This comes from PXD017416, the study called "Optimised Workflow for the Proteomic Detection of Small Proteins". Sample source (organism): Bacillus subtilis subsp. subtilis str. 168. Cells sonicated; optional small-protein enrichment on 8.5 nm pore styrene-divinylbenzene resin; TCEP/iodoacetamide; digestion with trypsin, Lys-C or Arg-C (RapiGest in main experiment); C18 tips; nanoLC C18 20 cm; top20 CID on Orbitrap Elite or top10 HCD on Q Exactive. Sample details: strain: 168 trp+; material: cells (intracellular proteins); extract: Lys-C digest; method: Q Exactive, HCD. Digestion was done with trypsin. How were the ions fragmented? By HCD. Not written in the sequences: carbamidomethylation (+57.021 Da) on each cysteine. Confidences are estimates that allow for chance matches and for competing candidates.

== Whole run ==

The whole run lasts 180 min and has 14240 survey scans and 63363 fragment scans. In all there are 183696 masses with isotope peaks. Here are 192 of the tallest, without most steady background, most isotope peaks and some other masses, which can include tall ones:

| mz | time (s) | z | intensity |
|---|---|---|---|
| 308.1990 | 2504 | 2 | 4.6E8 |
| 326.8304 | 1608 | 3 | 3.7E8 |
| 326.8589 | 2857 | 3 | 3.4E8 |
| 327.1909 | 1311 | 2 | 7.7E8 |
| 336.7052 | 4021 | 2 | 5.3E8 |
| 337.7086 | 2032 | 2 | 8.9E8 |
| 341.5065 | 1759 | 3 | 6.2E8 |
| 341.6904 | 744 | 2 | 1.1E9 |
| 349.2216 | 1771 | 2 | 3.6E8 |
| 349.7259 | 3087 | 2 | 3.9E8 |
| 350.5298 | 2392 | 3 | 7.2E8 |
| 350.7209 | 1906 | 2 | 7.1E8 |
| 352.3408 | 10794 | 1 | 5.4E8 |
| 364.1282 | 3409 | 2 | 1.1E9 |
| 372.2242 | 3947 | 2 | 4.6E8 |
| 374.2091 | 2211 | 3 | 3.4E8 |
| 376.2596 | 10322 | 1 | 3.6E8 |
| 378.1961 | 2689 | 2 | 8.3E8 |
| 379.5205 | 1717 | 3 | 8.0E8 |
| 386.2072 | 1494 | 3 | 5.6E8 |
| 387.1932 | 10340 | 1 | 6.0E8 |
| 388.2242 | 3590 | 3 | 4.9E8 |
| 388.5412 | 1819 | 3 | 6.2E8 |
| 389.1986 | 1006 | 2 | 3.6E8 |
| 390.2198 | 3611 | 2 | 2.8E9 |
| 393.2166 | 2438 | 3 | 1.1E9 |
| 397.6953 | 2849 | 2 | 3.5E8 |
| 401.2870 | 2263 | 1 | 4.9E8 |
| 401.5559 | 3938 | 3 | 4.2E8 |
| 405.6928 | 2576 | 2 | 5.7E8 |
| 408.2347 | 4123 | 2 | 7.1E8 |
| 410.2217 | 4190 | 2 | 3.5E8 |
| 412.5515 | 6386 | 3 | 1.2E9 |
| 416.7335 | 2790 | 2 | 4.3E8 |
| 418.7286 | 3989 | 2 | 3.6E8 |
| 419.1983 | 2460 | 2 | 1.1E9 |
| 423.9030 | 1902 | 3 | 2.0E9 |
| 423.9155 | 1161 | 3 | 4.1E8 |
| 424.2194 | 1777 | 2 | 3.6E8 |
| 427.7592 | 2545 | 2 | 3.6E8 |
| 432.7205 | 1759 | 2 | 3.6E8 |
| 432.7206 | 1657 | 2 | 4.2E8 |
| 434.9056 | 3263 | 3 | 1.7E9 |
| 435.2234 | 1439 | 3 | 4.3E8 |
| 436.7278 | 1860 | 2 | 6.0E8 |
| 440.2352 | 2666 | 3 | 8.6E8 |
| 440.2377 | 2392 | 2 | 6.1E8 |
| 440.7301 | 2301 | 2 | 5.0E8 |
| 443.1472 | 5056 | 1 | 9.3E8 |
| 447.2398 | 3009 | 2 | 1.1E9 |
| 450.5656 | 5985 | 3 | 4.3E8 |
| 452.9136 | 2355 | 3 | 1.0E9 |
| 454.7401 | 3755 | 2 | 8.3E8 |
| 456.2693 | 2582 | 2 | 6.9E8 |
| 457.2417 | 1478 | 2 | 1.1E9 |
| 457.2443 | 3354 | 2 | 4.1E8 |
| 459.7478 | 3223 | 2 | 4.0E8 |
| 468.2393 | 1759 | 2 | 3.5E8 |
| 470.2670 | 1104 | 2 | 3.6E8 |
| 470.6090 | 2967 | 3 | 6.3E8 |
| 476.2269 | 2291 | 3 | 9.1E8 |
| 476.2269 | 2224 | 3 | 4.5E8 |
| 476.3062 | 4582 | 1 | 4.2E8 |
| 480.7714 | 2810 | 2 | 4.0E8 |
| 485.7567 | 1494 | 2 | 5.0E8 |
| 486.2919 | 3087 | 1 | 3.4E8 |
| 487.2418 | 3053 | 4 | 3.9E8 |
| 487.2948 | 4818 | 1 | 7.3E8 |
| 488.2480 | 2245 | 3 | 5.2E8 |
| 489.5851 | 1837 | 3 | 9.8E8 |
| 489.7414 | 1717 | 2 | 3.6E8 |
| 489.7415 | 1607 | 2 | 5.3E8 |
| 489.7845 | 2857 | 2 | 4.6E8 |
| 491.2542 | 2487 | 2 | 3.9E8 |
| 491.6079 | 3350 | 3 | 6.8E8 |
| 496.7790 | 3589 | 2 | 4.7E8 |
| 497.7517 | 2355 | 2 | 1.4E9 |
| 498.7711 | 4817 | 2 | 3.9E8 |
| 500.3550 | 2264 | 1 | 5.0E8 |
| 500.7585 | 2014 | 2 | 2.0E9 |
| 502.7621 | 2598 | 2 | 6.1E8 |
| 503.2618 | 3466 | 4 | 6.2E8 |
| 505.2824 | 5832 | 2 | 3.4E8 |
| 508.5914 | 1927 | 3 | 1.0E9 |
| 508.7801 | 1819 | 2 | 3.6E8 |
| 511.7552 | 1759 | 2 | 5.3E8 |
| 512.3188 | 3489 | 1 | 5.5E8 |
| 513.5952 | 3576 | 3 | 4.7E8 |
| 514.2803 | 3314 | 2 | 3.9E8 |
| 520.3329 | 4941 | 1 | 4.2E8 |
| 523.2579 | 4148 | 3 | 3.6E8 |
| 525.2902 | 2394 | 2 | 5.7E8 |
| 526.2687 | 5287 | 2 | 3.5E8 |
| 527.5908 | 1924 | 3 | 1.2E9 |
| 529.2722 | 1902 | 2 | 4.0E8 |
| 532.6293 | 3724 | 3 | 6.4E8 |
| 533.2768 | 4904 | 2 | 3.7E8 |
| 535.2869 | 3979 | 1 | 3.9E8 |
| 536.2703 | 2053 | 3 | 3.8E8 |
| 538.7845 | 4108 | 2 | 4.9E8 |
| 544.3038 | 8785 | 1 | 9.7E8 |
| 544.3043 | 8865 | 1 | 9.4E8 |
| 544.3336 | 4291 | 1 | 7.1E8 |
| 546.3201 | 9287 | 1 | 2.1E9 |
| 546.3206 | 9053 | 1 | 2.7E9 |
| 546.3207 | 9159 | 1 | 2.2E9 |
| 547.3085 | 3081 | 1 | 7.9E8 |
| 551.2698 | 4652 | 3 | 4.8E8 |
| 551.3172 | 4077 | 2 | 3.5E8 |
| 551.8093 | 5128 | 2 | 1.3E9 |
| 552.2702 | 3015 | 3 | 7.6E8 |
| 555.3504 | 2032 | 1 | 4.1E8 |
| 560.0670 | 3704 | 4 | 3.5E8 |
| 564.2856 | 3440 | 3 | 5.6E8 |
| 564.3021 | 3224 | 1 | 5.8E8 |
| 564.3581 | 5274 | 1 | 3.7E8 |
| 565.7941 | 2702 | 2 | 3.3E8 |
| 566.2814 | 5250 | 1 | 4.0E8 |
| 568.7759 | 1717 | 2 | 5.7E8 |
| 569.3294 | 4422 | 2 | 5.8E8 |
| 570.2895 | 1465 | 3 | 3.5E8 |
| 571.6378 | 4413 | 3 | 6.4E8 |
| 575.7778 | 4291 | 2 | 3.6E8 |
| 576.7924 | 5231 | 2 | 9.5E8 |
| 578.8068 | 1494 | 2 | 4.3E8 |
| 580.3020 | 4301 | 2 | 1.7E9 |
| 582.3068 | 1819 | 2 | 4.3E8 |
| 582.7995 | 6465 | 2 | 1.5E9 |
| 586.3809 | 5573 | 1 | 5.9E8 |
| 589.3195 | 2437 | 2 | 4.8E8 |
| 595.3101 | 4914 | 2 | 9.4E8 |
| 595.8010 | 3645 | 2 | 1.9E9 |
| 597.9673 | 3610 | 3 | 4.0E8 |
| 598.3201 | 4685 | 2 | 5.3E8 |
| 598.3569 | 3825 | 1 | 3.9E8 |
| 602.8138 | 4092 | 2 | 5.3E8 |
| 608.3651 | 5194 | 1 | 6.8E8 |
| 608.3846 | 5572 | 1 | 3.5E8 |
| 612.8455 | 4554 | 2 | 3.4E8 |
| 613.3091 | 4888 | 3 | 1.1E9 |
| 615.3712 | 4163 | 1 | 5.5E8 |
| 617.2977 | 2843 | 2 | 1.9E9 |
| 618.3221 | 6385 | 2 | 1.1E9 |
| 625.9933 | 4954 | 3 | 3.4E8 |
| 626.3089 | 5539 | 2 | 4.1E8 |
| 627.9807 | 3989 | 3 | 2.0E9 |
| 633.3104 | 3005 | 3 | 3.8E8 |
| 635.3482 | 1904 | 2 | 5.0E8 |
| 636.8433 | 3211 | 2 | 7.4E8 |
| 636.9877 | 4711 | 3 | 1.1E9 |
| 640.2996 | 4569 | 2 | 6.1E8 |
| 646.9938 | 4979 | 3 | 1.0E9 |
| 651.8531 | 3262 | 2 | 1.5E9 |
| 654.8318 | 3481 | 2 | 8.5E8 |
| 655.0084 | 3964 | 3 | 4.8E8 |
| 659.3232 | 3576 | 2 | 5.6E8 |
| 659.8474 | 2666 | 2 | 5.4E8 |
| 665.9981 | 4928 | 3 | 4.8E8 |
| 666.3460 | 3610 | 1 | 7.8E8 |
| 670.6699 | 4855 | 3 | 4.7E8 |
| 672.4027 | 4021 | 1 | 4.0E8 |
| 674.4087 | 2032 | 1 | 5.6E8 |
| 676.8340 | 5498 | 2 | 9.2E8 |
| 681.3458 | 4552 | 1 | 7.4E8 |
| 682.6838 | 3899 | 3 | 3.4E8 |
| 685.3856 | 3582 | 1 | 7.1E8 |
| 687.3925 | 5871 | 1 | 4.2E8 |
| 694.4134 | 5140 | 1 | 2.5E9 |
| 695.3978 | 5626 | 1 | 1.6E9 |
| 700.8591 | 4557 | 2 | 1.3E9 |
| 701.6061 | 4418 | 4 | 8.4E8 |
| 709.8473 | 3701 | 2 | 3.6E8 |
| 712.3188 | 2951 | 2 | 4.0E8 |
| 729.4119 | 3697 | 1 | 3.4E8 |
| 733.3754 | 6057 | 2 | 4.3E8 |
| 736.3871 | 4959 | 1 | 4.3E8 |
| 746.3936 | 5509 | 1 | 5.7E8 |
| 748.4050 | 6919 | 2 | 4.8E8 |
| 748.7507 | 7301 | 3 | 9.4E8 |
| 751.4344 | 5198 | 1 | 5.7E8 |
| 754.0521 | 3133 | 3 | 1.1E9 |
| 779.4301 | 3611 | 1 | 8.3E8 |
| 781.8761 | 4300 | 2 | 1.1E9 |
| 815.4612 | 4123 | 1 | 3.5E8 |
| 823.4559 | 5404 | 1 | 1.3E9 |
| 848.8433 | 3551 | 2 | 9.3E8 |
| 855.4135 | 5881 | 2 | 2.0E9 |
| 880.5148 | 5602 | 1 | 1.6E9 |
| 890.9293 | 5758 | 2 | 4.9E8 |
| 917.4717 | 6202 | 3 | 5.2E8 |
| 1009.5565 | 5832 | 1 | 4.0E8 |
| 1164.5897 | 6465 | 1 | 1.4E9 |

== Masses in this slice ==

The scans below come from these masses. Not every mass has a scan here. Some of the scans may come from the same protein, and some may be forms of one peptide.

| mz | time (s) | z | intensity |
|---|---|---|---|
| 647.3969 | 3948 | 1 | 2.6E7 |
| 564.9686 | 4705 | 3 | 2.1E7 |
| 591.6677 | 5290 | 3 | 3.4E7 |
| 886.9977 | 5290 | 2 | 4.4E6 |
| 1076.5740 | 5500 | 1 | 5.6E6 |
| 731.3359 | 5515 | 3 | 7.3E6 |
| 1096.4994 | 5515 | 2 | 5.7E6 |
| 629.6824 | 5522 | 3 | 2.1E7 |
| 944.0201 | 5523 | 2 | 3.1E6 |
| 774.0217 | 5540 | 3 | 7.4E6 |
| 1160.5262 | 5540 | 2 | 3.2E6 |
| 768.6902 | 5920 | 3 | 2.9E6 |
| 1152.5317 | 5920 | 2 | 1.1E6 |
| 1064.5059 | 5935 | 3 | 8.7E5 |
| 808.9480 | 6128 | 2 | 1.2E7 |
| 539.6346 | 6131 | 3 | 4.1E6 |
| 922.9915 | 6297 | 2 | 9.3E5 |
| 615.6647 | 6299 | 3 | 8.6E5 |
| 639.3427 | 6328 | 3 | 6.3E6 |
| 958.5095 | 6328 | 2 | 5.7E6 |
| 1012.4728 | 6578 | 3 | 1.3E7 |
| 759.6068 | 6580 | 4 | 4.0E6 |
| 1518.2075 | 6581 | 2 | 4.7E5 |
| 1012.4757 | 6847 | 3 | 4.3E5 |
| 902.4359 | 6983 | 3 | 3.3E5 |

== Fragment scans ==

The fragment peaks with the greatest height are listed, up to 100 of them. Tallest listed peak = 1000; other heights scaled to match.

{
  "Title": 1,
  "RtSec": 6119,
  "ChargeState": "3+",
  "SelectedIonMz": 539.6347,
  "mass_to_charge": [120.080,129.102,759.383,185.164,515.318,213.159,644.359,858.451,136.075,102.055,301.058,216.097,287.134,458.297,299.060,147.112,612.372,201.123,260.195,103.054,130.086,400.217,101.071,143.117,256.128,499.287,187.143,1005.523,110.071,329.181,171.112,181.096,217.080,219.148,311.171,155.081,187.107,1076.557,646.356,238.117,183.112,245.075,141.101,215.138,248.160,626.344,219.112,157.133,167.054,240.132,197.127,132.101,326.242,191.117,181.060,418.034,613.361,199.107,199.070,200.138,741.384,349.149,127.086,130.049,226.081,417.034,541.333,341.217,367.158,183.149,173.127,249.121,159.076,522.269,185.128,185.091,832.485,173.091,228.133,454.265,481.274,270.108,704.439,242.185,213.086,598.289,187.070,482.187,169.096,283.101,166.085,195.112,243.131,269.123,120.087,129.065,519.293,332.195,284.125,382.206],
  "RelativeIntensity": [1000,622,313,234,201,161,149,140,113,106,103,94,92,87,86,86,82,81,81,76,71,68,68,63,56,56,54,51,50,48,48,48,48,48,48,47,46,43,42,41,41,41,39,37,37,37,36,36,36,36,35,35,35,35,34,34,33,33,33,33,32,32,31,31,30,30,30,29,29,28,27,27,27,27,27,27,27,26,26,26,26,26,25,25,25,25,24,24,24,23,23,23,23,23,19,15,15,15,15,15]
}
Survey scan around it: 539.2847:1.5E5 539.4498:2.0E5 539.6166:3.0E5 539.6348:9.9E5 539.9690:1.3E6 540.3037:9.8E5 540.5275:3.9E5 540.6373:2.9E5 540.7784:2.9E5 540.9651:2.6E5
Top hit: LVISQAFVDEGPTLK
Estimated probability: 0.99
Other possibilities: none found
Source protein: Large ribosomal subunit protein uL22 (rplV, P42060)
Explained peaks:
101.071 → imm. Q
102.055 → imm. E
120.080 → imm. F
127.086 → internal GP-CO
129.102 → y1-H2O
130.086 → y1-NH3
147.112 → y1
155.081 → internal GP
159.076 → internal EG-CO
171.112 → internal PT-CO
173.127 → internal IS-CO
181.096 → internal PT-H2O
183.112 → internal IS-H2O
185.164 → a2
187.070 → internal EG
187.143 → internal TL-CO
191.117 → internal AF-CO
197.127 → internal TL-H2O
199.107 → internal PT
201.123 → internal IS
213.159 → b2
215.138 → internal TL
216.097 → internal SQ
217.080 → internal DE-CO
219.112 → internal AF
238.117 → internal GPT-H2O
242.185 → y2-H2O
245.075 → internal DE
256.128 → internal GPT
260.195 → y2
269.123 → internal SQA-H2O
284.125 → internal EGP
287.134 → internal SQA
311.171 → internal ISQ-H2O
326.242 → b3
329.181 → internal ISQ
400.217 → internal ISQA
458.297 → y4
515.318 → y5
541.333 → b5
612.372 → b6
626.344 → y6-H2O
644.359 → y6
741.384 → y7-H2O
759.383 → y7
858.451 → y8
1005.523 → y9
1076.557 → y10

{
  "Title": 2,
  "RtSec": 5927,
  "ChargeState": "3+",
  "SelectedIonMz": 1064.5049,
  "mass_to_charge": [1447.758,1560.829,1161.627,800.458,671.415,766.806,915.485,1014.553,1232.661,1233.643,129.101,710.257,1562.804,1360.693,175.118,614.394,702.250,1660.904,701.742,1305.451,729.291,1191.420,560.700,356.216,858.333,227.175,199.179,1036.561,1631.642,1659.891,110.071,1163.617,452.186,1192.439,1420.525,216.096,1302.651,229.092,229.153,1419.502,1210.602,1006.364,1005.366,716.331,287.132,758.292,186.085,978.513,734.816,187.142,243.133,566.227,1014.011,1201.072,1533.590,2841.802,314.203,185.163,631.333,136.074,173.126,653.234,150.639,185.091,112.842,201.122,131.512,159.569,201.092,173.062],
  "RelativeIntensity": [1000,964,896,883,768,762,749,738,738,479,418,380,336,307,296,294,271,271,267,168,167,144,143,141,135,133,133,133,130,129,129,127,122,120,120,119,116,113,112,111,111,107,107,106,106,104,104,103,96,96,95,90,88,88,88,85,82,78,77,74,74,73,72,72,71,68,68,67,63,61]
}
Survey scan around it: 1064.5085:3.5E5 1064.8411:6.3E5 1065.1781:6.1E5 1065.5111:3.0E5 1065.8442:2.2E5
Top hit: NAEHNYEM[Oxidation]DANNLVISQAFVDEGPTLKR
Estimated probability: 0.99
Other possibilities: none found
Source protein: Large ribosomal subunit protein uL22 (rplV, P42060)
Explained peaks:
110.071 → imm. H
136.074 → imm. Y
173.126 → internal IS-CO
175.118 → y1
186.085 → b2
201.122 → internal IS
216.096 → internal SQ
229.092 → internal NN
287.132 → a3
452.186 → b4
560.700 → b9++
566.227 → b5
614.394 → y5
653.234 → b11++
671.415 → y6
701.742 → b12-NH3++
702.250 → b12-NH3++ isotope
710.257 → b12++
729.291 → b6
758.292 → b13-NH3++
766.806 → b13++
800.458 → y7
858.333 → b7
915.485 → y8
1005.366 → b8
1006.364 → b8 isotope
1014.553 → y9
1036.561 → y19++
1161.627 → y10
1191.420 → b10
1232.661 → y11
1419.502 → b12
1447.758 → y13
1560.829 → y14
1631.642 → b14
1659.891 → y15

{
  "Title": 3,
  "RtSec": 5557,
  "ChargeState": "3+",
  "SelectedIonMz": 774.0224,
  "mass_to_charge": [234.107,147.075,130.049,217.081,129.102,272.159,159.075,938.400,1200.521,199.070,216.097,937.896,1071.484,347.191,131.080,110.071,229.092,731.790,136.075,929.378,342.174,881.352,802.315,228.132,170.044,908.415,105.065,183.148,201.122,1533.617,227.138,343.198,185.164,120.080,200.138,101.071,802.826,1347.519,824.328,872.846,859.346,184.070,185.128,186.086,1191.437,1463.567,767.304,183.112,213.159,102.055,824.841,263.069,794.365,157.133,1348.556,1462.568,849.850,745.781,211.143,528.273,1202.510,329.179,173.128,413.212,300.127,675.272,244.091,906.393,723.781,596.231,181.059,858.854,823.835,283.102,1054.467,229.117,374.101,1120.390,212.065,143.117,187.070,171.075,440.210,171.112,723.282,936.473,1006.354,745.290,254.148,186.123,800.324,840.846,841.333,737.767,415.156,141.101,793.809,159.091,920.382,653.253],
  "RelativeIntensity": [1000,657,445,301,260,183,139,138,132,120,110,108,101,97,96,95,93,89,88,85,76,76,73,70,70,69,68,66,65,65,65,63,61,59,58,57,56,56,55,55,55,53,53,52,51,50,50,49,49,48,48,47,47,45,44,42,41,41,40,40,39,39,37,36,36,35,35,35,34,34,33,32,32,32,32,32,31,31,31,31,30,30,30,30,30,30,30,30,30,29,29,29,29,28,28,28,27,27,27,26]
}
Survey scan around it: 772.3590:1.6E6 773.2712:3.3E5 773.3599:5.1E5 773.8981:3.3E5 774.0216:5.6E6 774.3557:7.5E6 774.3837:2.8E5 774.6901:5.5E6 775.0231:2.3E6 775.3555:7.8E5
Top hit: SAIANAEHNYEM[Oxidation]DANNLVISQ
Estimated probability: 0.99
Other possibilities: none found
Source protein: Large ribosomal subunit protein uL22 (rplV, P42060)
Explained peaks:
101.071 → imm. Q
102.055 → imm. E
110.071 → imm. H
130.049 → y1-NH3
131.080 → a2
136.075 → imm. Y
147.075 → y1
157.133 → internal AI-CO
159.075 → b2
173.128 → internal IS-CO
183.112 → internal IS-H2O
185.128 → internal AI
185.164 → internal LV-CO
186.086 → internal AN
187.070 → internal DA
200.138 → internal NL-CO
201.122 → internal IS
213.159 → internal LV
216.097 → y2-H2O
217.081 → y2-NH3
228.132 → internal NL
229.092 → internal NN
234.107 → y2
254.148 → b3-H2O
263.069 → internal M[Oxidation]D
272.159 → b3
300.127 → internal ANN
329.179 → y3-H2O
342.174 → internal NNL
343.198 → b4
347.191 → y3
413.212 → internal ANNL
415.156 → internal DANN
440.210 → b5-NH3
528.273 → b6
723.282 → b13-NH3++
723.781 → b13-NH3++ isotope
731.790 → b13++
767.304 → b14++
794.365 → b8
824.328 → b15++
872.846 → b16-NH3++
881.352 → b16++
908.415 → b9
929.378 → b17-NH3++
937.896 → b17++
938.400 → b17++ isotope
1071.484 → b10
1200.521 → b11
1462.568 → b13
1463.567 → b13 isotope
1533.617 → b14

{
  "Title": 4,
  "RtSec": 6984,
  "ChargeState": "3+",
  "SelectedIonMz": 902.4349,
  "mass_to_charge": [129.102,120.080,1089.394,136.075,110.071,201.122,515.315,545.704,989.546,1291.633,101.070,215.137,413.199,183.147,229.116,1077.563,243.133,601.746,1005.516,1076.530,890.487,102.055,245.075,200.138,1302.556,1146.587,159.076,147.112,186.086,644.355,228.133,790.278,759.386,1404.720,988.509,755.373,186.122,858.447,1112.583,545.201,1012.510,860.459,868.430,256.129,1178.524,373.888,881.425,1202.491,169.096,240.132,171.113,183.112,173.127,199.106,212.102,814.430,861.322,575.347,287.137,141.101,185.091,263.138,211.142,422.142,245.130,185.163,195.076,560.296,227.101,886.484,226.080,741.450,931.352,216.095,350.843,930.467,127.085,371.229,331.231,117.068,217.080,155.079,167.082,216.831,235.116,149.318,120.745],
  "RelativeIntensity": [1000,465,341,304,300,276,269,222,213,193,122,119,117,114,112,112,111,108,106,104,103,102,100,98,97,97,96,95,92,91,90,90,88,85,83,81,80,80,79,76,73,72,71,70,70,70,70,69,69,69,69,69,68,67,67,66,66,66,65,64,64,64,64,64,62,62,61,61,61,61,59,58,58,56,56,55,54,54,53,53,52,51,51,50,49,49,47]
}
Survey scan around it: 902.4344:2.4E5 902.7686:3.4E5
Compared with scan 1, this peptide measures about 1088.40 Da heavier. Shared peaks include that scan's y1, y5, y6, y7, y8 and y9.
Top hit: HNYEMDANNLVISQAFVDEGPTLK
Estimated probability: 0.99
Other possibilities: none found
Source protein: Large ribosomal subunit protein uL22 (rplV, P42060)
Explained peaks:
101.070 → imm. Q
102.055 → imm. E
110.071 → imm. H
120.080 → imm. F
129.102 → y1-H2O
136.075 → imm. Y
147.112 → y1
256.129 → internal GPT
515.315 → y5
545.201 → b9++
601.746 → b10++
644.355 → y6
759.386 → y7
790.278 → b6
858.447 → y8
861.322 → b7
1005.516 → y9
1089.394 → b9
1202.491 → b10
1291.633 → y12
1404.720 → y13

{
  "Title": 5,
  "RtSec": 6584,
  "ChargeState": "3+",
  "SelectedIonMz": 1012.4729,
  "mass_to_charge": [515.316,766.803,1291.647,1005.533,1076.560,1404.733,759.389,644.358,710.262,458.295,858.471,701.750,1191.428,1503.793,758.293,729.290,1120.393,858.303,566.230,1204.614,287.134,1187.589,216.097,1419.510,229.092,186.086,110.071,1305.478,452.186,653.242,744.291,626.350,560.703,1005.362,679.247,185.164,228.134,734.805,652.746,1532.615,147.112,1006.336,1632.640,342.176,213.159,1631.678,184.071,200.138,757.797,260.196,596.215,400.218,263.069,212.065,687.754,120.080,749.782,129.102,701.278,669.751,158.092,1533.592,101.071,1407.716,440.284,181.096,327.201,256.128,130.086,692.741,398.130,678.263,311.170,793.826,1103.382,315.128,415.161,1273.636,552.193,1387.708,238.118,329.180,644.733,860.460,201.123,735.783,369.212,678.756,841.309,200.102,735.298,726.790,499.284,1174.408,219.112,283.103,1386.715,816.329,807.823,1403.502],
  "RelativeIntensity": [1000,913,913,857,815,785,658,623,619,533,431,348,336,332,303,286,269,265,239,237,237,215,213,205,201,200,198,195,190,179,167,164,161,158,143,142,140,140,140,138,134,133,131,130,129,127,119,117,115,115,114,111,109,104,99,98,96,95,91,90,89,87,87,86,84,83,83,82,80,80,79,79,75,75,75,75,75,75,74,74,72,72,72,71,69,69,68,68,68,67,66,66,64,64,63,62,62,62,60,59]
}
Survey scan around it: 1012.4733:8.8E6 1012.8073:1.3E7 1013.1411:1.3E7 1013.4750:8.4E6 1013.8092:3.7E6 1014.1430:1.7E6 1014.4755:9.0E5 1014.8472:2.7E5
Compared with scan 2, the neutral mass is about 156.10 Da lighter. Recurring here: that scan's b6, b8, b9++, b10, b11++, b12, b12++ and b13++. Shifted by that mass: that scan's y5 to 458.295 (y4 here), y6 to 515.316 (y5 here), y7 to 644.358 (y6 here), y8 to 759.389 (y7 here), y10 to 1005.533 (y9 here).
Top hit: NAEHNYEM[Oxidation]DANNLVISQAFVDEGPTLK
Estimated probability: 0.99
Other possibilities: none found
Source protein: Large ribosomal subunit protein uL22 (rplV, P42060)
Explained peaks:
101.071 → imm. Q
110.071 → imm. H
120.080 → imm. F
129.102 → y1-H2O
130.086 → y1-NH3
147.112 → y1
158.092 → a2
185.164 → internal LV-CO
186.086 → b2
200.102 → internal QA
200.138 → internal NL-CO
201.123 → internal IS
213.159 → internal LV
216.097 → internal SQ
219.112 → internal AF
228.134 → internal NL
229.092 → internal NN
238.118 → internal GPT-H2O
256.128 → internal GPT
260.196 → y2
263.069 → internal M[Oxidation]D
287.134 → a3
311.170 → internal ISQ-H2O
315.128 → b3
327.201 → internal NLV
329.180 → internal ISQ
342.176 → internal NNL
369.212 → internal GPTL
400.218 → internal ISQA
440.284 → y4-H2O
452.186 → b4
458.295 → y4
515.316 → y5
552.193 → b9-NH3++
560.703 → b9++
566.230 → b5
596.215 → b10++
626.350 → y6-H2O
644.358 → y6
644.733 → b11-NH3++
653.242 → b11++
701.750 → b12-NH3++
710.262 → b12++
729.290 → b6
757.797 → b13-H2O++
758.293 → b13-NH3++
759.389 → y7
766.803 → b13++
807.823 → b14-NH3++
816.329 → b14++
841.309 → b7-NH3
1005.362 → b8
1005.533 → y9
1076.560 → y10
1103.382 → b9-NH3
1120.393 → b9
1174.408 → b10-NH3
1187.589 → y11-NH3
1191.428 → b10
1204.614 → y11
1273.636 → y12-H2O
1291.647 → y12
1305.478 → b11
1386.715 → y13-H2O
1387.708 → y13-NH3
1404.733 → y13
1419.510 → b12
1503.793 → y14
1532.615 → b13
1631.678 → b14

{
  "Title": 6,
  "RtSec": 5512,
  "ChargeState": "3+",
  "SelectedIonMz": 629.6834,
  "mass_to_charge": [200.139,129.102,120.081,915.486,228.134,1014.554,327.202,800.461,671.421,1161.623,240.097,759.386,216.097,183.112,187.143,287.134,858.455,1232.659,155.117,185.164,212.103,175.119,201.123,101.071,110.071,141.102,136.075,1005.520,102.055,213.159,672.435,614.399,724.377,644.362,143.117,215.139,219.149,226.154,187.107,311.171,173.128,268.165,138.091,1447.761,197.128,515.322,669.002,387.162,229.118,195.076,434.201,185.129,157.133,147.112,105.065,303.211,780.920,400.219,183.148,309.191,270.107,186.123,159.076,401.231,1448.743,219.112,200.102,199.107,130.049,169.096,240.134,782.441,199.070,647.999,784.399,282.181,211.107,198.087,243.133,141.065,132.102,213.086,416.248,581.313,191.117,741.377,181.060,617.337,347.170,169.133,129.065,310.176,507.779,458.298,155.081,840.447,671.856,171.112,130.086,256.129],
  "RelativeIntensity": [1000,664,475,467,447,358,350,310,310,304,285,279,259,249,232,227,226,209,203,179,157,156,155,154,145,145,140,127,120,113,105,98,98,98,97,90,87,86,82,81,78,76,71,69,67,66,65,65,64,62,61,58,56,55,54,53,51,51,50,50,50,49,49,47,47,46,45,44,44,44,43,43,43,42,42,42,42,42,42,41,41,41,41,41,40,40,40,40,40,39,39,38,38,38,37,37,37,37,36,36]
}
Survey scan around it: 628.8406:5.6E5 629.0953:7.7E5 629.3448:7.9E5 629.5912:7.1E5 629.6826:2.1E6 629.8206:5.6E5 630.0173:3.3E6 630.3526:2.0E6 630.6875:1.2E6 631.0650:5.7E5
Against scan 2, this peptide measures about 1304.46 Da lighter. Shared peaks include that scan's y5, y6, y7, y8, y9, y10, y11 and y13.
Top hit: NLVISQAFVDEGPTLKR
Estimated probability: 0.99
Other possibilities: none found
Source protein: Large ribosomal subunit protein uL22 (rplV, P42060)
Explained peaks:
101.071 → imm. Q
102.055 → imm. E
120.081 → imm. F
155.081 → internal GP
171.112 → internal PT-CO
173.128 → internal IS-CO
175.119 → y1
183.112 → internal IS-H2O
185.164 → internal LV-CO
187.143 → internal TL-CO
191.117 → internal AF-CO
197.128 → internal TL-H2O
198.087 → internal SQ-H2O
199.107 → internal PT
200.102 → internal QA
200.139 → a2
201.123 → internal IS
211.107 → b2-NH3
213.159 → internal LV
215.139 → internal TL
216.097 → internal SQ
219.112 → internal AF
228.134 → b2
256.129 → internal GPT
287.134 → internal SQA
303.211 → y2
309.191 → b3-H2O
310.176 → b3-NH3
327.202 → b3
347.170 → internal QAF
400.219 → internal ISQA
434.201 → internal SQAF
507.779 → y9++
581.313 → y10++
614.399 → y5
671.421 → y6
671.856 → y12-H2O++
724.377 → y13++
780.920 → y14++
800.461 → y7
915.486 → y8
1014.554 → y9
1161.623 → y10
1232.659 → y11
1447.761 → y13

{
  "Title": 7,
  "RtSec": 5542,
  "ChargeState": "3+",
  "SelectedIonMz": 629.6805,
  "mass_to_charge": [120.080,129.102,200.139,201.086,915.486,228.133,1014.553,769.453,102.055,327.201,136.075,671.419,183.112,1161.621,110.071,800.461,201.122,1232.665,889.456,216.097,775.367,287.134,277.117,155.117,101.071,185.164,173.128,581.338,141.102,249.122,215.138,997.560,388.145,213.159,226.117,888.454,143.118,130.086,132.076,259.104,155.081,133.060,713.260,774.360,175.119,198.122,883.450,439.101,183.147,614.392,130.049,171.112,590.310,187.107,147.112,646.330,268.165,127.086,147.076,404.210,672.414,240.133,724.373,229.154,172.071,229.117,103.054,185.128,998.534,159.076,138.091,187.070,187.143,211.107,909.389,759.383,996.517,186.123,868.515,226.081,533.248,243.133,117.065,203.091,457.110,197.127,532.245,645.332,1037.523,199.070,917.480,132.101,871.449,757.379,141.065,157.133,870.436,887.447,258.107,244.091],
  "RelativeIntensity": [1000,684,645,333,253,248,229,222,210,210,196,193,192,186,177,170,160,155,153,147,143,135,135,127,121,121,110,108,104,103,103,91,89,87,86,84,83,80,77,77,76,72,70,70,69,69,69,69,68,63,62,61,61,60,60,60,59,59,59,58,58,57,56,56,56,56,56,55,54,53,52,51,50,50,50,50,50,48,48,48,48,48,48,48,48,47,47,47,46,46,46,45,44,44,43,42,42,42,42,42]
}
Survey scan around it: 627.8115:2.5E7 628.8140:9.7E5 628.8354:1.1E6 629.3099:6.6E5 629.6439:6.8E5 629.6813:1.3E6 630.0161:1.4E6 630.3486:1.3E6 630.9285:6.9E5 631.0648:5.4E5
The same precursor as scan 6. Shared peaks include scan 6's y5, y6, y7, y8, y9, y10, y11 and y13++.
Top hit: NLVISQAFVDEGPTLKR
Estimated probability: 0.99
Other possibilities: none found
Source protein: Large ribosomal subunit protein uL22 (rplV, P42060)
Explained peaks:
101.071 → imm. Q
102.055 → imm. E
120.080 → imm. F
175.119 → y1
200.139 → a2
211.107 → b2-NH3
228.133 → b2
287.134 → internal SQA
327.201 → b3
614.392 → y5
671.419 → y6
724.373 → y13++
800.461 → y7
915.486 → y8
1014.553 → y9
1161.621 → y10
1232.665 → y11

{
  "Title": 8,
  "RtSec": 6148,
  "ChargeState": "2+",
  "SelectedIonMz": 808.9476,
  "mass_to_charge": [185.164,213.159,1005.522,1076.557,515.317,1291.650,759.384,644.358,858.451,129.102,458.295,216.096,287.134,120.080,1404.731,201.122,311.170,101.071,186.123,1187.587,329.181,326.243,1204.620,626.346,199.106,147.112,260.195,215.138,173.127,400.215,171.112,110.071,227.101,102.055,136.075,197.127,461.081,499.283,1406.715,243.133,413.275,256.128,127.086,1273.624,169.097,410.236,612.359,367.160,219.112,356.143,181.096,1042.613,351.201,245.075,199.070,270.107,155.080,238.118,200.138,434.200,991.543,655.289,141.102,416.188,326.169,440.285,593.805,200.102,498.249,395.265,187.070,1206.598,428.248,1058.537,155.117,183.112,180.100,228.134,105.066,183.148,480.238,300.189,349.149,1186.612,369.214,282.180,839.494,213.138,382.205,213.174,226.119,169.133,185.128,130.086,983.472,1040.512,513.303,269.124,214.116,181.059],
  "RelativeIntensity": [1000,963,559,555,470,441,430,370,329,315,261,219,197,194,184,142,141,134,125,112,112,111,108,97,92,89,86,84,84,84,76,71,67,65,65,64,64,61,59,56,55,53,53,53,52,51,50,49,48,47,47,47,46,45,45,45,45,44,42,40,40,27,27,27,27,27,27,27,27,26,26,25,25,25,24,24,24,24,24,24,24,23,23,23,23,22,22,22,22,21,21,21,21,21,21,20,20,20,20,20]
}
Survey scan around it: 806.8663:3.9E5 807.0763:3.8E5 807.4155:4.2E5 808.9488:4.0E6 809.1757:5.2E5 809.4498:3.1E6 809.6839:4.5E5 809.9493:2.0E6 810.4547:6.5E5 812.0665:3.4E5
The same neutral mass as scan 1, at another charge and at about the same time. The peaks in common include that scan's y2, y4, y5, y6, y7, y8, y9 and y10.
Top hit: LVISQAFVDEGPTLK
Estimated probability: 0.99
Other possibilities: none found
Source protein: Large ribosomal subunit protein uL22 (rplV, P42060)
Explained peaks:
101.071 → imm. Q
102.055 → imm. E
120.080 → imm. F
127.086 → internal GP-CO
129.102 → y1-H2O
130.086 → y1-NH3
147.112 → y1
155.080 → internal GP
171.112 → internal PT-CO
173.127 → internal IS-CO
181.096 → internal PT-H2O
183.112 → internal IS-H2O
185.164 → a2
187.070 → internal EG
197.127 → internal TL-H2O
199.106 → internal PT
200.102 → internal QA
201.122 → internal IS
213.159 → b2
215.138 → internal TL
216.096 → internal SQ
219.112 → internal AF
238.118 → internal GPT-H2O
245.075 → internal DE
256.128 → internal GPT
260.195 → y2
269.124 → internal SQA-H2O
282.180 → internal VIS-H2O
287.134 → internal SQA
300.189 → internal VIS
311.170 → internal ISQ-H2O
326.243 → b3
329.181 → internal ISQ
369.214 → internal GPTL
395.265 → b4-H2O
400.215 → internal ISQA
413.275 → b4
428.248 → internal VISQ
434.200 → internal SQAF
440.285 → y4-H2O
458.295 → y4
515.317 → y5
593.805 → y11-H2O++
626.346 → y6-H2O
644.358 → y6
759.384 → y7
858.451 → y8
1005.522 → y9
1076.557 → y10
1186.612 → y11-H2O
1187.587 → y11-NH3
1204.620 → y11
1291.650 → y12
1404.731 → y13

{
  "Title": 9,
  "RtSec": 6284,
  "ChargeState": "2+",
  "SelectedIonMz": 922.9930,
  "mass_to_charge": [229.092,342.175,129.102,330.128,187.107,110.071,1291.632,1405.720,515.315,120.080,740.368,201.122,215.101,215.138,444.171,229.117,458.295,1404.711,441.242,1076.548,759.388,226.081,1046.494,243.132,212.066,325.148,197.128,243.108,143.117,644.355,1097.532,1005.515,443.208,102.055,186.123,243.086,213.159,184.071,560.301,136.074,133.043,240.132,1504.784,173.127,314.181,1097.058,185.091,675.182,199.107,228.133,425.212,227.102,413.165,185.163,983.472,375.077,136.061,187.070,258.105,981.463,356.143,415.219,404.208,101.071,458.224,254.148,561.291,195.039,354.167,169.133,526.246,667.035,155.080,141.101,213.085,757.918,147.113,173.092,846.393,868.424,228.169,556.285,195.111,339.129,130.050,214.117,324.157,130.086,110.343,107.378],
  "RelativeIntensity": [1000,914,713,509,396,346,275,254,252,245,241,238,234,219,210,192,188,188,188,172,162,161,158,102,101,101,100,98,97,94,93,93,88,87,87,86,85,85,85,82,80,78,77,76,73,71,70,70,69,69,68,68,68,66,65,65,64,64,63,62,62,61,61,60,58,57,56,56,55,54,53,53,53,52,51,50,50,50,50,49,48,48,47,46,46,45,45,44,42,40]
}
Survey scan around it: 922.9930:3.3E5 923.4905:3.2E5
Relative to scan 1, the neutral mass is about 228.09 Da heavier. The peaks in common include scan 1's y1, y4, y5, y6, y7, y9 and y10. Moved by the same mass: scan 1's b2 to 441.242 (b4 here).
Top hit: NNLVISQAFVDEGPTLK
Estimated probability: 0.99
Other possibilities: none found
Source protein: Large ribosomal subunit protein uL22 (rplV, P42060)
Explained peaks:
101.071 → imm. Q
102.055 → imm. E
120.080 → imm. F
129.102 → y1-H2O
130.086 → y1-NH3
147.113 → y1
212.066 → b2-NH3
229.092 → b2
314.181 → a3
325.148 → b3-NH3
342.175 → b3
441.242 → b4
458.295 → y4
515.315 → y5
644.355 → y6
759.388 → y7
1005.515 → y9
1076.548 → y10
1291.632 → y12
1404.711 → y13
1405.720 → y13 isotope

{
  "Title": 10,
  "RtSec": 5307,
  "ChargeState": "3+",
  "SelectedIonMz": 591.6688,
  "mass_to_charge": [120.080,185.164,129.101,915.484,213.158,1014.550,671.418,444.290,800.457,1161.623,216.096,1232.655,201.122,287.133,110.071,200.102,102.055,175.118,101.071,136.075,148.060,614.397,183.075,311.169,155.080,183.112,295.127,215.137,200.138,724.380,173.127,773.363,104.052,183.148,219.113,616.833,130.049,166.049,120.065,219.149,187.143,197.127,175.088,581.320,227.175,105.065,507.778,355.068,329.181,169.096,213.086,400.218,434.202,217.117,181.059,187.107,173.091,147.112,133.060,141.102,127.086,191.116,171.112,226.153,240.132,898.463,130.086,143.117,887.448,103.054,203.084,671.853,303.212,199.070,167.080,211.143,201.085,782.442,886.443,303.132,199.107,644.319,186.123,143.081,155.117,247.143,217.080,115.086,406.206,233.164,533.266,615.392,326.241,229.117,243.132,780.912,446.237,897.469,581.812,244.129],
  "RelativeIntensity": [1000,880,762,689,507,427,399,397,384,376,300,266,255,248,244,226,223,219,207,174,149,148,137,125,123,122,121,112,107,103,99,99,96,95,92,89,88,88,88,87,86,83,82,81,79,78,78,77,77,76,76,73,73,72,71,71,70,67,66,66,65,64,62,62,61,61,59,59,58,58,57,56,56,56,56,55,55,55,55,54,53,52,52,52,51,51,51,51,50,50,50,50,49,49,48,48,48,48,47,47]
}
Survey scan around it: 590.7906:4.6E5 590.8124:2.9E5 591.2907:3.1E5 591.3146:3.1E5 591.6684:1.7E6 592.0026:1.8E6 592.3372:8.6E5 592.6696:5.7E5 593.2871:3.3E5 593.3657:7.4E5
Compared with scan 7, the neutral mass is about 114.04 Da lighter. The peaks in common include that scan's y5, y6, y7, y8, y9, y10, y11 and y13++.
Top hit: LVISQAFVDEGPTLKR
Estimated probability: 0.99
Other possibilities: none found
Source protein: Large ribosomal subunit protein uL22 (rplV, P42060)
Explained peaks:
101.071 → imm. Q
102.055 → imm. E
120.080 → imm. F
127.086 → internal GP-CO
155.080 → internal GP
171.112 → internal PT-CO
173.127 → internal IS-CO
175.118 → y1
183.112 → internal IS-H2O
185.164 → a2
187.143 → internal TL-CO
191.116 → internal AF-CO
197.127 → internal TL-H2O
199.107 → internal PT
200.102 → internal QA
200.138 → y3-NH3++
201.122 → internal IS
213.158 → b2
215.137 → internal TL
216.096 → internal SQ
219.113 → internal AF
219.149 → internal FV-CO
247.143 → internal FV
287.133 → internal SQA
303.212 → y2
311.169 → internal ISQ-H2O
326.241 → b3
329.181 → internal ISQ
400.218 → internal ISQA
434.202 → internal SQAF
446.237 → internal QAFV
507.778 → y9++
581.320 → y10++
614.397 → y5
616.833 → y11++
671.418 → y6
671.853 → y12-H2O++
724.380 → y13++
780.912 → y14++
782.442 → y7-H2O
800.457 → y7
897.469 → y8-H2O
898.463 → y8-NH3
915.484 → y8
1014.550 → y9
1161.623 → y10
1232.655 → y11

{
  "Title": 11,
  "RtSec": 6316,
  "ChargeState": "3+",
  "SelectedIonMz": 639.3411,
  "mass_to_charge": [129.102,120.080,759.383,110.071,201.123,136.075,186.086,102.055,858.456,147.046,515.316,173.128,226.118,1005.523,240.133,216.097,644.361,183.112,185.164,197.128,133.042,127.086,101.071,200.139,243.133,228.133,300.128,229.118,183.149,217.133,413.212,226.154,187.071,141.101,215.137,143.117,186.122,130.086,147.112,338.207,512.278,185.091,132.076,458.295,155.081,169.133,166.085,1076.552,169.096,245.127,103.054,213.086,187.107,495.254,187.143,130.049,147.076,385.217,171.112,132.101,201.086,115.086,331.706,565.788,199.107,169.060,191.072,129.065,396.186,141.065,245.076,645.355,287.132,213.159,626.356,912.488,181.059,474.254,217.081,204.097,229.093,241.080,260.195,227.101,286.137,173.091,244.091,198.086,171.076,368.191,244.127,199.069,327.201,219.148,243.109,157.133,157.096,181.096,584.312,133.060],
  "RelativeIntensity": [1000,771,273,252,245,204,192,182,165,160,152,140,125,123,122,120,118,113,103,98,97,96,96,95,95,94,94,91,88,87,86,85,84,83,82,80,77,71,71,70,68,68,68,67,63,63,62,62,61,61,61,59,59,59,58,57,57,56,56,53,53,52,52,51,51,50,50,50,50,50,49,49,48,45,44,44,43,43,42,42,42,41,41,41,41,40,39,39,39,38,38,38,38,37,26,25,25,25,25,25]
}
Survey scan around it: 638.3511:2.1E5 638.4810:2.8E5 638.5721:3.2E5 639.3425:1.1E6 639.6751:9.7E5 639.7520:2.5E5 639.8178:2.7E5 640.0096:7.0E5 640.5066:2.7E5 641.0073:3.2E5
Relative to scan 9, the neutral mass is about 71.03 Da heavier. The peaks in common include that scan's y1, y4, y5, y6, y7, y9 and y10. Shifted by that mass: scan 9's b2 to 300.128 (b3 here), b3 to 413.212 (b4 here), b4 to 512.278 (b5 here).
Top hit: ANNLVISQAFVDEGPTLK
Estimated probability: 0.99
Other possibilities: none found
Source protein: Large ribosomal subunit protein uL22 (rplV, P42060)
Explained peaks:
101.071 → imm. Q
102.055 → imm. E
120.080 → imm. F
129.102 → y1-H2O
130.086 → y1-NH3
147.112 → y1
169.060 → b2-NH3
186.086 → b2
260.195 → y2
287.132 → internal SQA
300.128 → b3
327.201 → internal NLV
385.217 → a4
396.186 → b4-NH3
413.212 → b4
458.295 → y4
495.254 → b5-NH3
512.278 → b5
515.316 → y5
626.356 → y6-H2O
644.361 → y6
759.383 → y7
858.456 → y8
1005.523 → y9
1076.552 → y10

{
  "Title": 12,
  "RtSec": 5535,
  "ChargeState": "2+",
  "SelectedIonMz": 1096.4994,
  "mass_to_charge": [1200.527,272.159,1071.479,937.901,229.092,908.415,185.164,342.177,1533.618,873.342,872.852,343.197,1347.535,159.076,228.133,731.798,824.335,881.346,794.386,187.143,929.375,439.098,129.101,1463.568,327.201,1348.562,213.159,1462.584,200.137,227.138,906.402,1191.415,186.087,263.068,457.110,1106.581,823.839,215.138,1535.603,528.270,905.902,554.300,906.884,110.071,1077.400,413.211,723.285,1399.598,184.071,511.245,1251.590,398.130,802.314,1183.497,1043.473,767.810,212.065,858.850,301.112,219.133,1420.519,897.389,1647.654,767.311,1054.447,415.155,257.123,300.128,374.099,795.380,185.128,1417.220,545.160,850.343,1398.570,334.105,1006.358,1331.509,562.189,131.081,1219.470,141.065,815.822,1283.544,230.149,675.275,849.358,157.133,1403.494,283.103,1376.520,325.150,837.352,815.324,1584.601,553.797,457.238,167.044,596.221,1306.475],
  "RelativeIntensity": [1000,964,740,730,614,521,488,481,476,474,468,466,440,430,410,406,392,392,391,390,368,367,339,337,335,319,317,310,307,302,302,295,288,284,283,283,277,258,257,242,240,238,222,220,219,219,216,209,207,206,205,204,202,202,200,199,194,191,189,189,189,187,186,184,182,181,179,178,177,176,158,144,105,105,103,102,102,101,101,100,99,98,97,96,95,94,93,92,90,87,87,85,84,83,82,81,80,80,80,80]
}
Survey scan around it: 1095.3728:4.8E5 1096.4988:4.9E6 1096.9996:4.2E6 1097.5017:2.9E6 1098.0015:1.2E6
Relative to scan 3, the neutral mass is about 128.06 Da lighter. Recurring here: that scan's b11, b13, b13++, b14, b14++, b15++, b16++ and b17++. Moved by the same mass: scan 3's y3 to 219.133 (y2 here).
Top hit: SAIANAEHNYEM[Oxidation]DANNLVIS
Estimated probability: 0.99
Other possibilities: none found
Source protein: Large ribosomal subunit protein uL22 (rplV, P42060)
Explained peaks:
110.071 → imm. H
131.081 → a2
141.065 → b2-H2O
157.133 → internal AI-CO
159.076 → b2
185.128 → internal AI
185.164 → internal LV-CO
186.087 → internal AN
200.137 → internal NL-CO
213.159 → internal LV
219.133 → y2
228.133 → internal NL
229.092 → internal NN
257.123 → internal ANA
263.068 → internal M[Oxidation]D
272.159 → b3
300.128 → internal ANN
301.112 → internal DAN
327.201 → internal NLV
334.105 → internal M[Oxidation]DA
342.177 → internal NNL
343.197 → b4
413.211 → internal ANNL
415.155 → internal DANN
457.238 → b5
511.245 → b6-NH3
528.270 → b6
723.285 → b13-NH3++
731.798 → b13++
767.311 → b14++
767.810 → b14++ isotope
794.386 → b8
815.324 → b15-H2O++
815.822 → b15-NH3++
824.335 → b15++
872.852 → b16-NH3++
881.346 → b16++
908.415 → b9
929.375 → b17-NH3++
937.901 → b17++
1054.447 → b10-NH3
1071.479 → b10
1183.497 → b11-NH3
1200.527 → b11
1347.535 → b12
1462.584 → b13
1533.618 → b14
1647.654 → b15

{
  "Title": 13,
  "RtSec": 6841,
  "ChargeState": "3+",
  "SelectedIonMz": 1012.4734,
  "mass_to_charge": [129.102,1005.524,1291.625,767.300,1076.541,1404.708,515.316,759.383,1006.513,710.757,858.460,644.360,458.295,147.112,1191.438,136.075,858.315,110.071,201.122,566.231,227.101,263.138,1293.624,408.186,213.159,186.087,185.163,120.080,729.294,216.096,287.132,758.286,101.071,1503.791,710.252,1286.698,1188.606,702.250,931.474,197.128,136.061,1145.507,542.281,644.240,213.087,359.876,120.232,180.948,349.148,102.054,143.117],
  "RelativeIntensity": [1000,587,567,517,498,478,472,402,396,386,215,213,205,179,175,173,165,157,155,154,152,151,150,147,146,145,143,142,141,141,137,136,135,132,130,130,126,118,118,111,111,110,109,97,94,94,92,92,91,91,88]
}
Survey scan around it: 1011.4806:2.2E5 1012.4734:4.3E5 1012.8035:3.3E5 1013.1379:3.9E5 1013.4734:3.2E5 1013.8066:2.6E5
The same precursor as scan 5, but 4 min later. Shared peaks include scan 5's y1, y4, y5, y6, y7, y9, y10 and y14.
Top hit: NAEHNYEM[Oxidation]DANNLVISQAFVDEGPTLK
Estimated probability: 0.99
Other possibilities: none found
Source protein: Large ribosomal subunit protein uL22 (rplV, P42060)
Explained peaks:
101.071 → imm. Q
102.054 → imm. E
110.071 → imm. H
120.080 → imm. F
129.102 → y1-H2O
136.075 → imm. Y
147.112 → y1
185.163 → internal LV-CO
186.087 → b2
201.122 → internal IS
213.159 → internal LV
216.096 → internal SQ
287.132 → a3
458.295 → y4
515.316 → y5
566.231 → b5
644.240 → b11-H2O++
644.360 → y6
710.252 → b12++
729.294 → b6
758.286 → b13-NH3++
759.383 → y7
858.460 → y8
1005.524 → y9
1076.541 → y10
1191.438 → b10
1503.791 → y14

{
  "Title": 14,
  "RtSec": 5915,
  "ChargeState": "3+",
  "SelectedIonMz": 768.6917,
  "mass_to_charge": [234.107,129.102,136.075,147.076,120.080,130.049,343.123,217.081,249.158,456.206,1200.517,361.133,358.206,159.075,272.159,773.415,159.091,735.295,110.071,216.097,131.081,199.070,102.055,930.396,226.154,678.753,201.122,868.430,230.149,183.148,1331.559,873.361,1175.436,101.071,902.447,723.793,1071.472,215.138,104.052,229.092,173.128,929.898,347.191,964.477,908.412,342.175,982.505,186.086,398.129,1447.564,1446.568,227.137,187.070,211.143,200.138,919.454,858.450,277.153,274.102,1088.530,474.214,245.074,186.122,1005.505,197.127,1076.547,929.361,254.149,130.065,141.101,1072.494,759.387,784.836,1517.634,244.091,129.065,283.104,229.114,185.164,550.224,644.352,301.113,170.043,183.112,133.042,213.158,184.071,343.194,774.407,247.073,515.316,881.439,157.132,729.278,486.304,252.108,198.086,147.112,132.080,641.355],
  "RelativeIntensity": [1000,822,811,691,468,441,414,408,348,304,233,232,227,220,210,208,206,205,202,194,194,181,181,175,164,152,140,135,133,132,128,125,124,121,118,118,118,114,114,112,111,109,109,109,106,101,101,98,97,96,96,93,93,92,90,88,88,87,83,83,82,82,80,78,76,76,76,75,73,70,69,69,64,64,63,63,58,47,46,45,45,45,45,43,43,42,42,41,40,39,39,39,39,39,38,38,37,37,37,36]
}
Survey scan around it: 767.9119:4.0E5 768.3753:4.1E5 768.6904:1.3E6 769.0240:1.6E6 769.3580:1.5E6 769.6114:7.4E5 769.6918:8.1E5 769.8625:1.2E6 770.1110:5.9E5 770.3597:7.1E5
Compared with scan 3, the neutral mass is about 15.99 Da lighter. Shared peaks include scan 3's b3, b4, b9, b10, b11, y1, y2 and y3. Moved by the same mass, divided by the ion's charge: scan 3's b13 to 1446.568, b13++ to 723.793, b14 to 1517.634, b16++ to 873.361, b17++ to 929.898.
Top hit: SAIANAEHNYEMDANNLVISQ
Estimated probability: 0.99
Other possibilities: none found
Source protein: Large ribosomal subunit protein uL22 (rplV, P42060)
Explained peaks:
101.071 → imm. Q
102.055 → imm. E
104.052 → imm. M
110.071 → imm. H
129.065 → y1-H2O
130.049 → y1-NH3
131.081 → a2
136.075 → imm. Y
147.076 → y1
159.075 → b2
216.097 → y2-H2O
217.081 → y2-NH3
234.107 → y2
254.149 → b3-H2O
272.159 → b3
301.113 → internal DAN
342.175 → internal NNL
343.194 → b4
347.191 → y3
723.793 → b13++
858.450 → y8
873.361 → b16++
908.412 → b9
929.898 → b17++
930.396 → b17++ isotope
1071.472 → b10
1200.517 → b11
1331.559 → b12
1446.568 → b13
1447.564 → b13 isotope
1517.634 → b14

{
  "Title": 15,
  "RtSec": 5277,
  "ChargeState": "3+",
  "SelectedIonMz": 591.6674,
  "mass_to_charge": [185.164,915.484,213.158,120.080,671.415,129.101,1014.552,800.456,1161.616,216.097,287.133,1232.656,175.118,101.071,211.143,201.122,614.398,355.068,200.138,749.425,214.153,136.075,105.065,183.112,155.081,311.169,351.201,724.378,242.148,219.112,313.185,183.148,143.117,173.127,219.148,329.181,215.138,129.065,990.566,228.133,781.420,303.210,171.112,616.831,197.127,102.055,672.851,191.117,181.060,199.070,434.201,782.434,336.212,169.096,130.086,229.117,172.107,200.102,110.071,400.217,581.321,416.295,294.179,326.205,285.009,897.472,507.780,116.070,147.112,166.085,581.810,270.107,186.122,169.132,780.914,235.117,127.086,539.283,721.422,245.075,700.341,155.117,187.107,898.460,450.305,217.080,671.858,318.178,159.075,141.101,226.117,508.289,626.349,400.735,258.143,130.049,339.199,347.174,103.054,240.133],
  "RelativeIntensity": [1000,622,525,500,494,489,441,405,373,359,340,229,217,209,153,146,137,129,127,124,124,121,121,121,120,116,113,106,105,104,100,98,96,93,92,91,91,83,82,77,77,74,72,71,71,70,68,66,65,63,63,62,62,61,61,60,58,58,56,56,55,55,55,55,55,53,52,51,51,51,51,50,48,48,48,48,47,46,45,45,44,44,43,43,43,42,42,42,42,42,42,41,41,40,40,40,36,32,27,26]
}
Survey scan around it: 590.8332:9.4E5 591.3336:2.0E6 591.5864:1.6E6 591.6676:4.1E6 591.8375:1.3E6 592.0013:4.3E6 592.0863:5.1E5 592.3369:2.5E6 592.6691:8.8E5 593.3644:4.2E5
Same precursor as scan 10. Shared peaks include that scan's y8, y9, y9++, y10, y11, y11++, y13++ and y14++.
Top hit: LVISQAFVDEGPTLKR
Estimated probability: 0.99
Other possibilities: none found
Source protein: Large ribosomal subunit protein uL22 (rplV, P42060)
Explained peaks:
101.071 → imm. Q
102.055 → imm. E
120.080 → imm. F
127.086 → internal GP-CO
155.081 → internal GP
172.107 → internal QA-CO
173.127 → internal IS-CO
175.118 → y1
183.112 → internal IS-H2O
185.164 → a2
191.117 → internal AF-CO
197.127 → internal TL-H2O
200.102 → internal QA
200.138 → y3-NH3++
201.122 → internal IS
213.158 → b2
215.138 → internal TL
216.097 → internal SQ
217.080 → internal DE-CO
219.112 → internal AF
245.075 → internal DE
287.133 → internal SQA
303.210 → y2
311.169 → internal ISQ-H2O
318.178 → internal AFV
329.181 → internal ISQ
336.212 → y6++
400.217 → internal ISQA
400.735 → y7++
416.295 → y3
434.201 → internal SQAF
507.780 → y9++
614.398 → y5
616.831 → y11++
671.415 → y6
671.858 → y12-H2O++
724.378 → y13++
780.914 → y14++
781.420 → y14++ isotope
800.456 → y7
897.472 → y8-H2O
898.460 → y8-NH3
915.484 → y8
1014.552 → y9
1161.616 → y10
1232.656 → y11

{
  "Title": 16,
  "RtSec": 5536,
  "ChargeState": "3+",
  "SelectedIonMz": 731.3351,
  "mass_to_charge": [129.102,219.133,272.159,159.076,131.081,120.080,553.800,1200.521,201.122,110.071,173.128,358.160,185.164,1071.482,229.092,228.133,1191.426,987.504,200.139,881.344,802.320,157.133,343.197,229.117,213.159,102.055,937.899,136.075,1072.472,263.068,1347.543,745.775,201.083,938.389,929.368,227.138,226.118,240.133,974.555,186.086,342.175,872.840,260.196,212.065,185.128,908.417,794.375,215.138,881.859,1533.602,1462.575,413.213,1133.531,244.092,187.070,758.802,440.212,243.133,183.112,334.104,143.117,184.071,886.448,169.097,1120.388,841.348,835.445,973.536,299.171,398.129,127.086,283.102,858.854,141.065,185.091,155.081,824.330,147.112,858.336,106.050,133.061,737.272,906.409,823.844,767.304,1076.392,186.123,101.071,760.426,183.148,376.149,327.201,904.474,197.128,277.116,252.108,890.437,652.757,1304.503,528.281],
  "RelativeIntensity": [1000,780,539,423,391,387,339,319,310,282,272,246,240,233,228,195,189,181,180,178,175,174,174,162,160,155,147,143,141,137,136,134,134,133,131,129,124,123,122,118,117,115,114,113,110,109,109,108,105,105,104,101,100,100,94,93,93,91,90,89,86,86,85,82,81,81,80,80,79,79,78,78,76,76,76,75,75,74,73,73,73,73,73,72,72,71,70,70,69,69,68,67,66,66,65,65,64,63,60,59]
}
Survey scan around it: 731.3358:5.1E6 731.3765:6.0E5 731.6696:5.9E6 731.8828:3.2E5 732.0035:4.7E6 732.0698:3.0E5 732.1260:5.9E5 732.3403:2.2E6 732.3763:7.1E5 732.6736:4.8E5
Same neutral mass as scan 12, at another charge and at about the same time. Shared peaks include that scan's b12, b13, b14, b14++, b15++, b16++, b17++ and y2.
Top hit: SAIANAEHNYEM[Oxidation]DANNLVIS
Estimated probability: 0.99
Other possibilities: none found
Source protein: Large ribosomal subunit protein uL22 (rplV, P42060)
Explained peaks:
102.055 → imm. E
106.050 → y1
110.071 → imm. H
131.081 → a2
136.075 → imm. Y
141.065 → b2-H2O
159.076 → b2
201.122 → y2-H2O
219.133 → y2
272.159 → b3
299.171 → internal IAN
327.201 → internal NLV
334.104 → internal M[Oxidation]DA
342.175 → internal NNL
343.197 → b4
413.213 → internal ANNL
440.212 → b5-NH3
528.281 → b6
758.802 → b14-NH3++
767.304 → b14++
794.375 → b8
823.844 → y14-H2O++
824.330 → b15++
872.840 → b16-NH3++
881.344 → b16++
908.417 → b9
929.368 → b17-NH3++
937.899 → b17++
1071.482 → b10
1200.521 → b11
1347.543 → b12
1462.575 → b13
1533.602 → b14

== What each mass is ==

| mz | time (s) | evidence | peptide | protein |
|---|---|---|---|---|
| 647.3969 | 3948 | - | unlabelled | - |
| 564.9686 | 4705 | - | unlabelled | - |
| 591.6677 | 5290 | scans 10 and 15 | LVISQAFVDEGPTLKR | rplV |
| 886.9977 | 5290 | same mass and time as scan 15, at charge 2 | LVISQAFVDEGPTLKR | rplV |
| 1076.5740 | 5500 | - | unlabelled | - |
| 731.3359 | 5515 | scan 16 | SAIANAEHNYEM[Oxidation]DANNLVIS | rplV |
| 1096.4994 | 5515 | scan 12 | SAIANAEHNYEM[Oxidation]DANNLVIS | rplV |
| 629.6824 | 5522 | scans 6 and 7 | NLVISQAFVDEGPTLKR | rplV |
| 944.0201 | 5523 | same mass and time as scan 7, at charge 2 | NLVISQAFVDEGPTLKR | rplV |
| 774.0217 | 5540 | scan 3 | SAIANAEHNYEM[Oxidation]DANNLVISQ | rplV |
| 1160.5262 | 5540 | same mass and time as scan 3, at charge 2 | SAIANAEHNYEM[Oxidation]DANNLVISQ | rplV |
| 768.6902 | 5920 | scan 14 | SAIANAEHNYEMDANNLVISQ | rplV |
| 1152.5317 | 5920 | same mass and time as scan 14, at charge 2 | SAIANAEHNYEMDANNLVISQ | rplV |
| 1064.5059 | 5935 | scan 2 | NAEHNYEM[Oxidation]DANNLVISQAFVDEGPTLKR | rplV |
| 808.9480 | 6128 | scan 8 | LVISQAFVDEGPTLK | rplV |
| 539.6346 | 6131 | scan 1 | LVISQAFVDEGPTLK | rplV |
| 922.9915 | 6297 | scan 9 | NNLVISQAFVDEGPTLK | rplV |
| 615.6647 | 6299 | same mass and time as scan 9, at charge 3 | NNLVISQAFVDEGPTLK | rplV |
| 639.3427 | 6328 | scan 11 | ANNLVISQAFVDEGPTLK | rplV |
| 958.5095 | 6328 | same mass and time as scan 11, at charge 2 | ANNLVISQAFVDEGPTLK | rplV |
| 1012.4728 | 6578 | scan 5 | NAEHNYEM[Oxidation]DANNLVISQAFVDEGPTLK | rplV |
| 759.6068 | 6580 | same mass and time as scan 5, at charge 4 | NAEHNYEM[Oxidation]DANNLVISQAFVDEGPTLK | rplV |
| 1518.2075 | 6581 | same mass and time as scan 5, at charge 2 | NAEHNYEM[Oxidation]DANNLVISQAFVDEGPTLK | rplV |
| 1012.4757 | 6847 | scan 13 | NAEHNYEM[Oxidation]DANNLVISQAFVDEGPTLK | rplV |
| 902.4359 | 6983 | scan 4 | HNYEMDANNLVISQAFVDEGPTLK | rplV |

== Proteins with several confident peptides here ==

- Scans 1, 2, 3, 4, 5, 6, 7, 8, 9, 10, 11, 12, 13, 14, 15 and 16: 10 peptides of Large ribosomal subunit protein uL22 (rplV, P42060). These scans cover residues 53-84 of its 113 residues.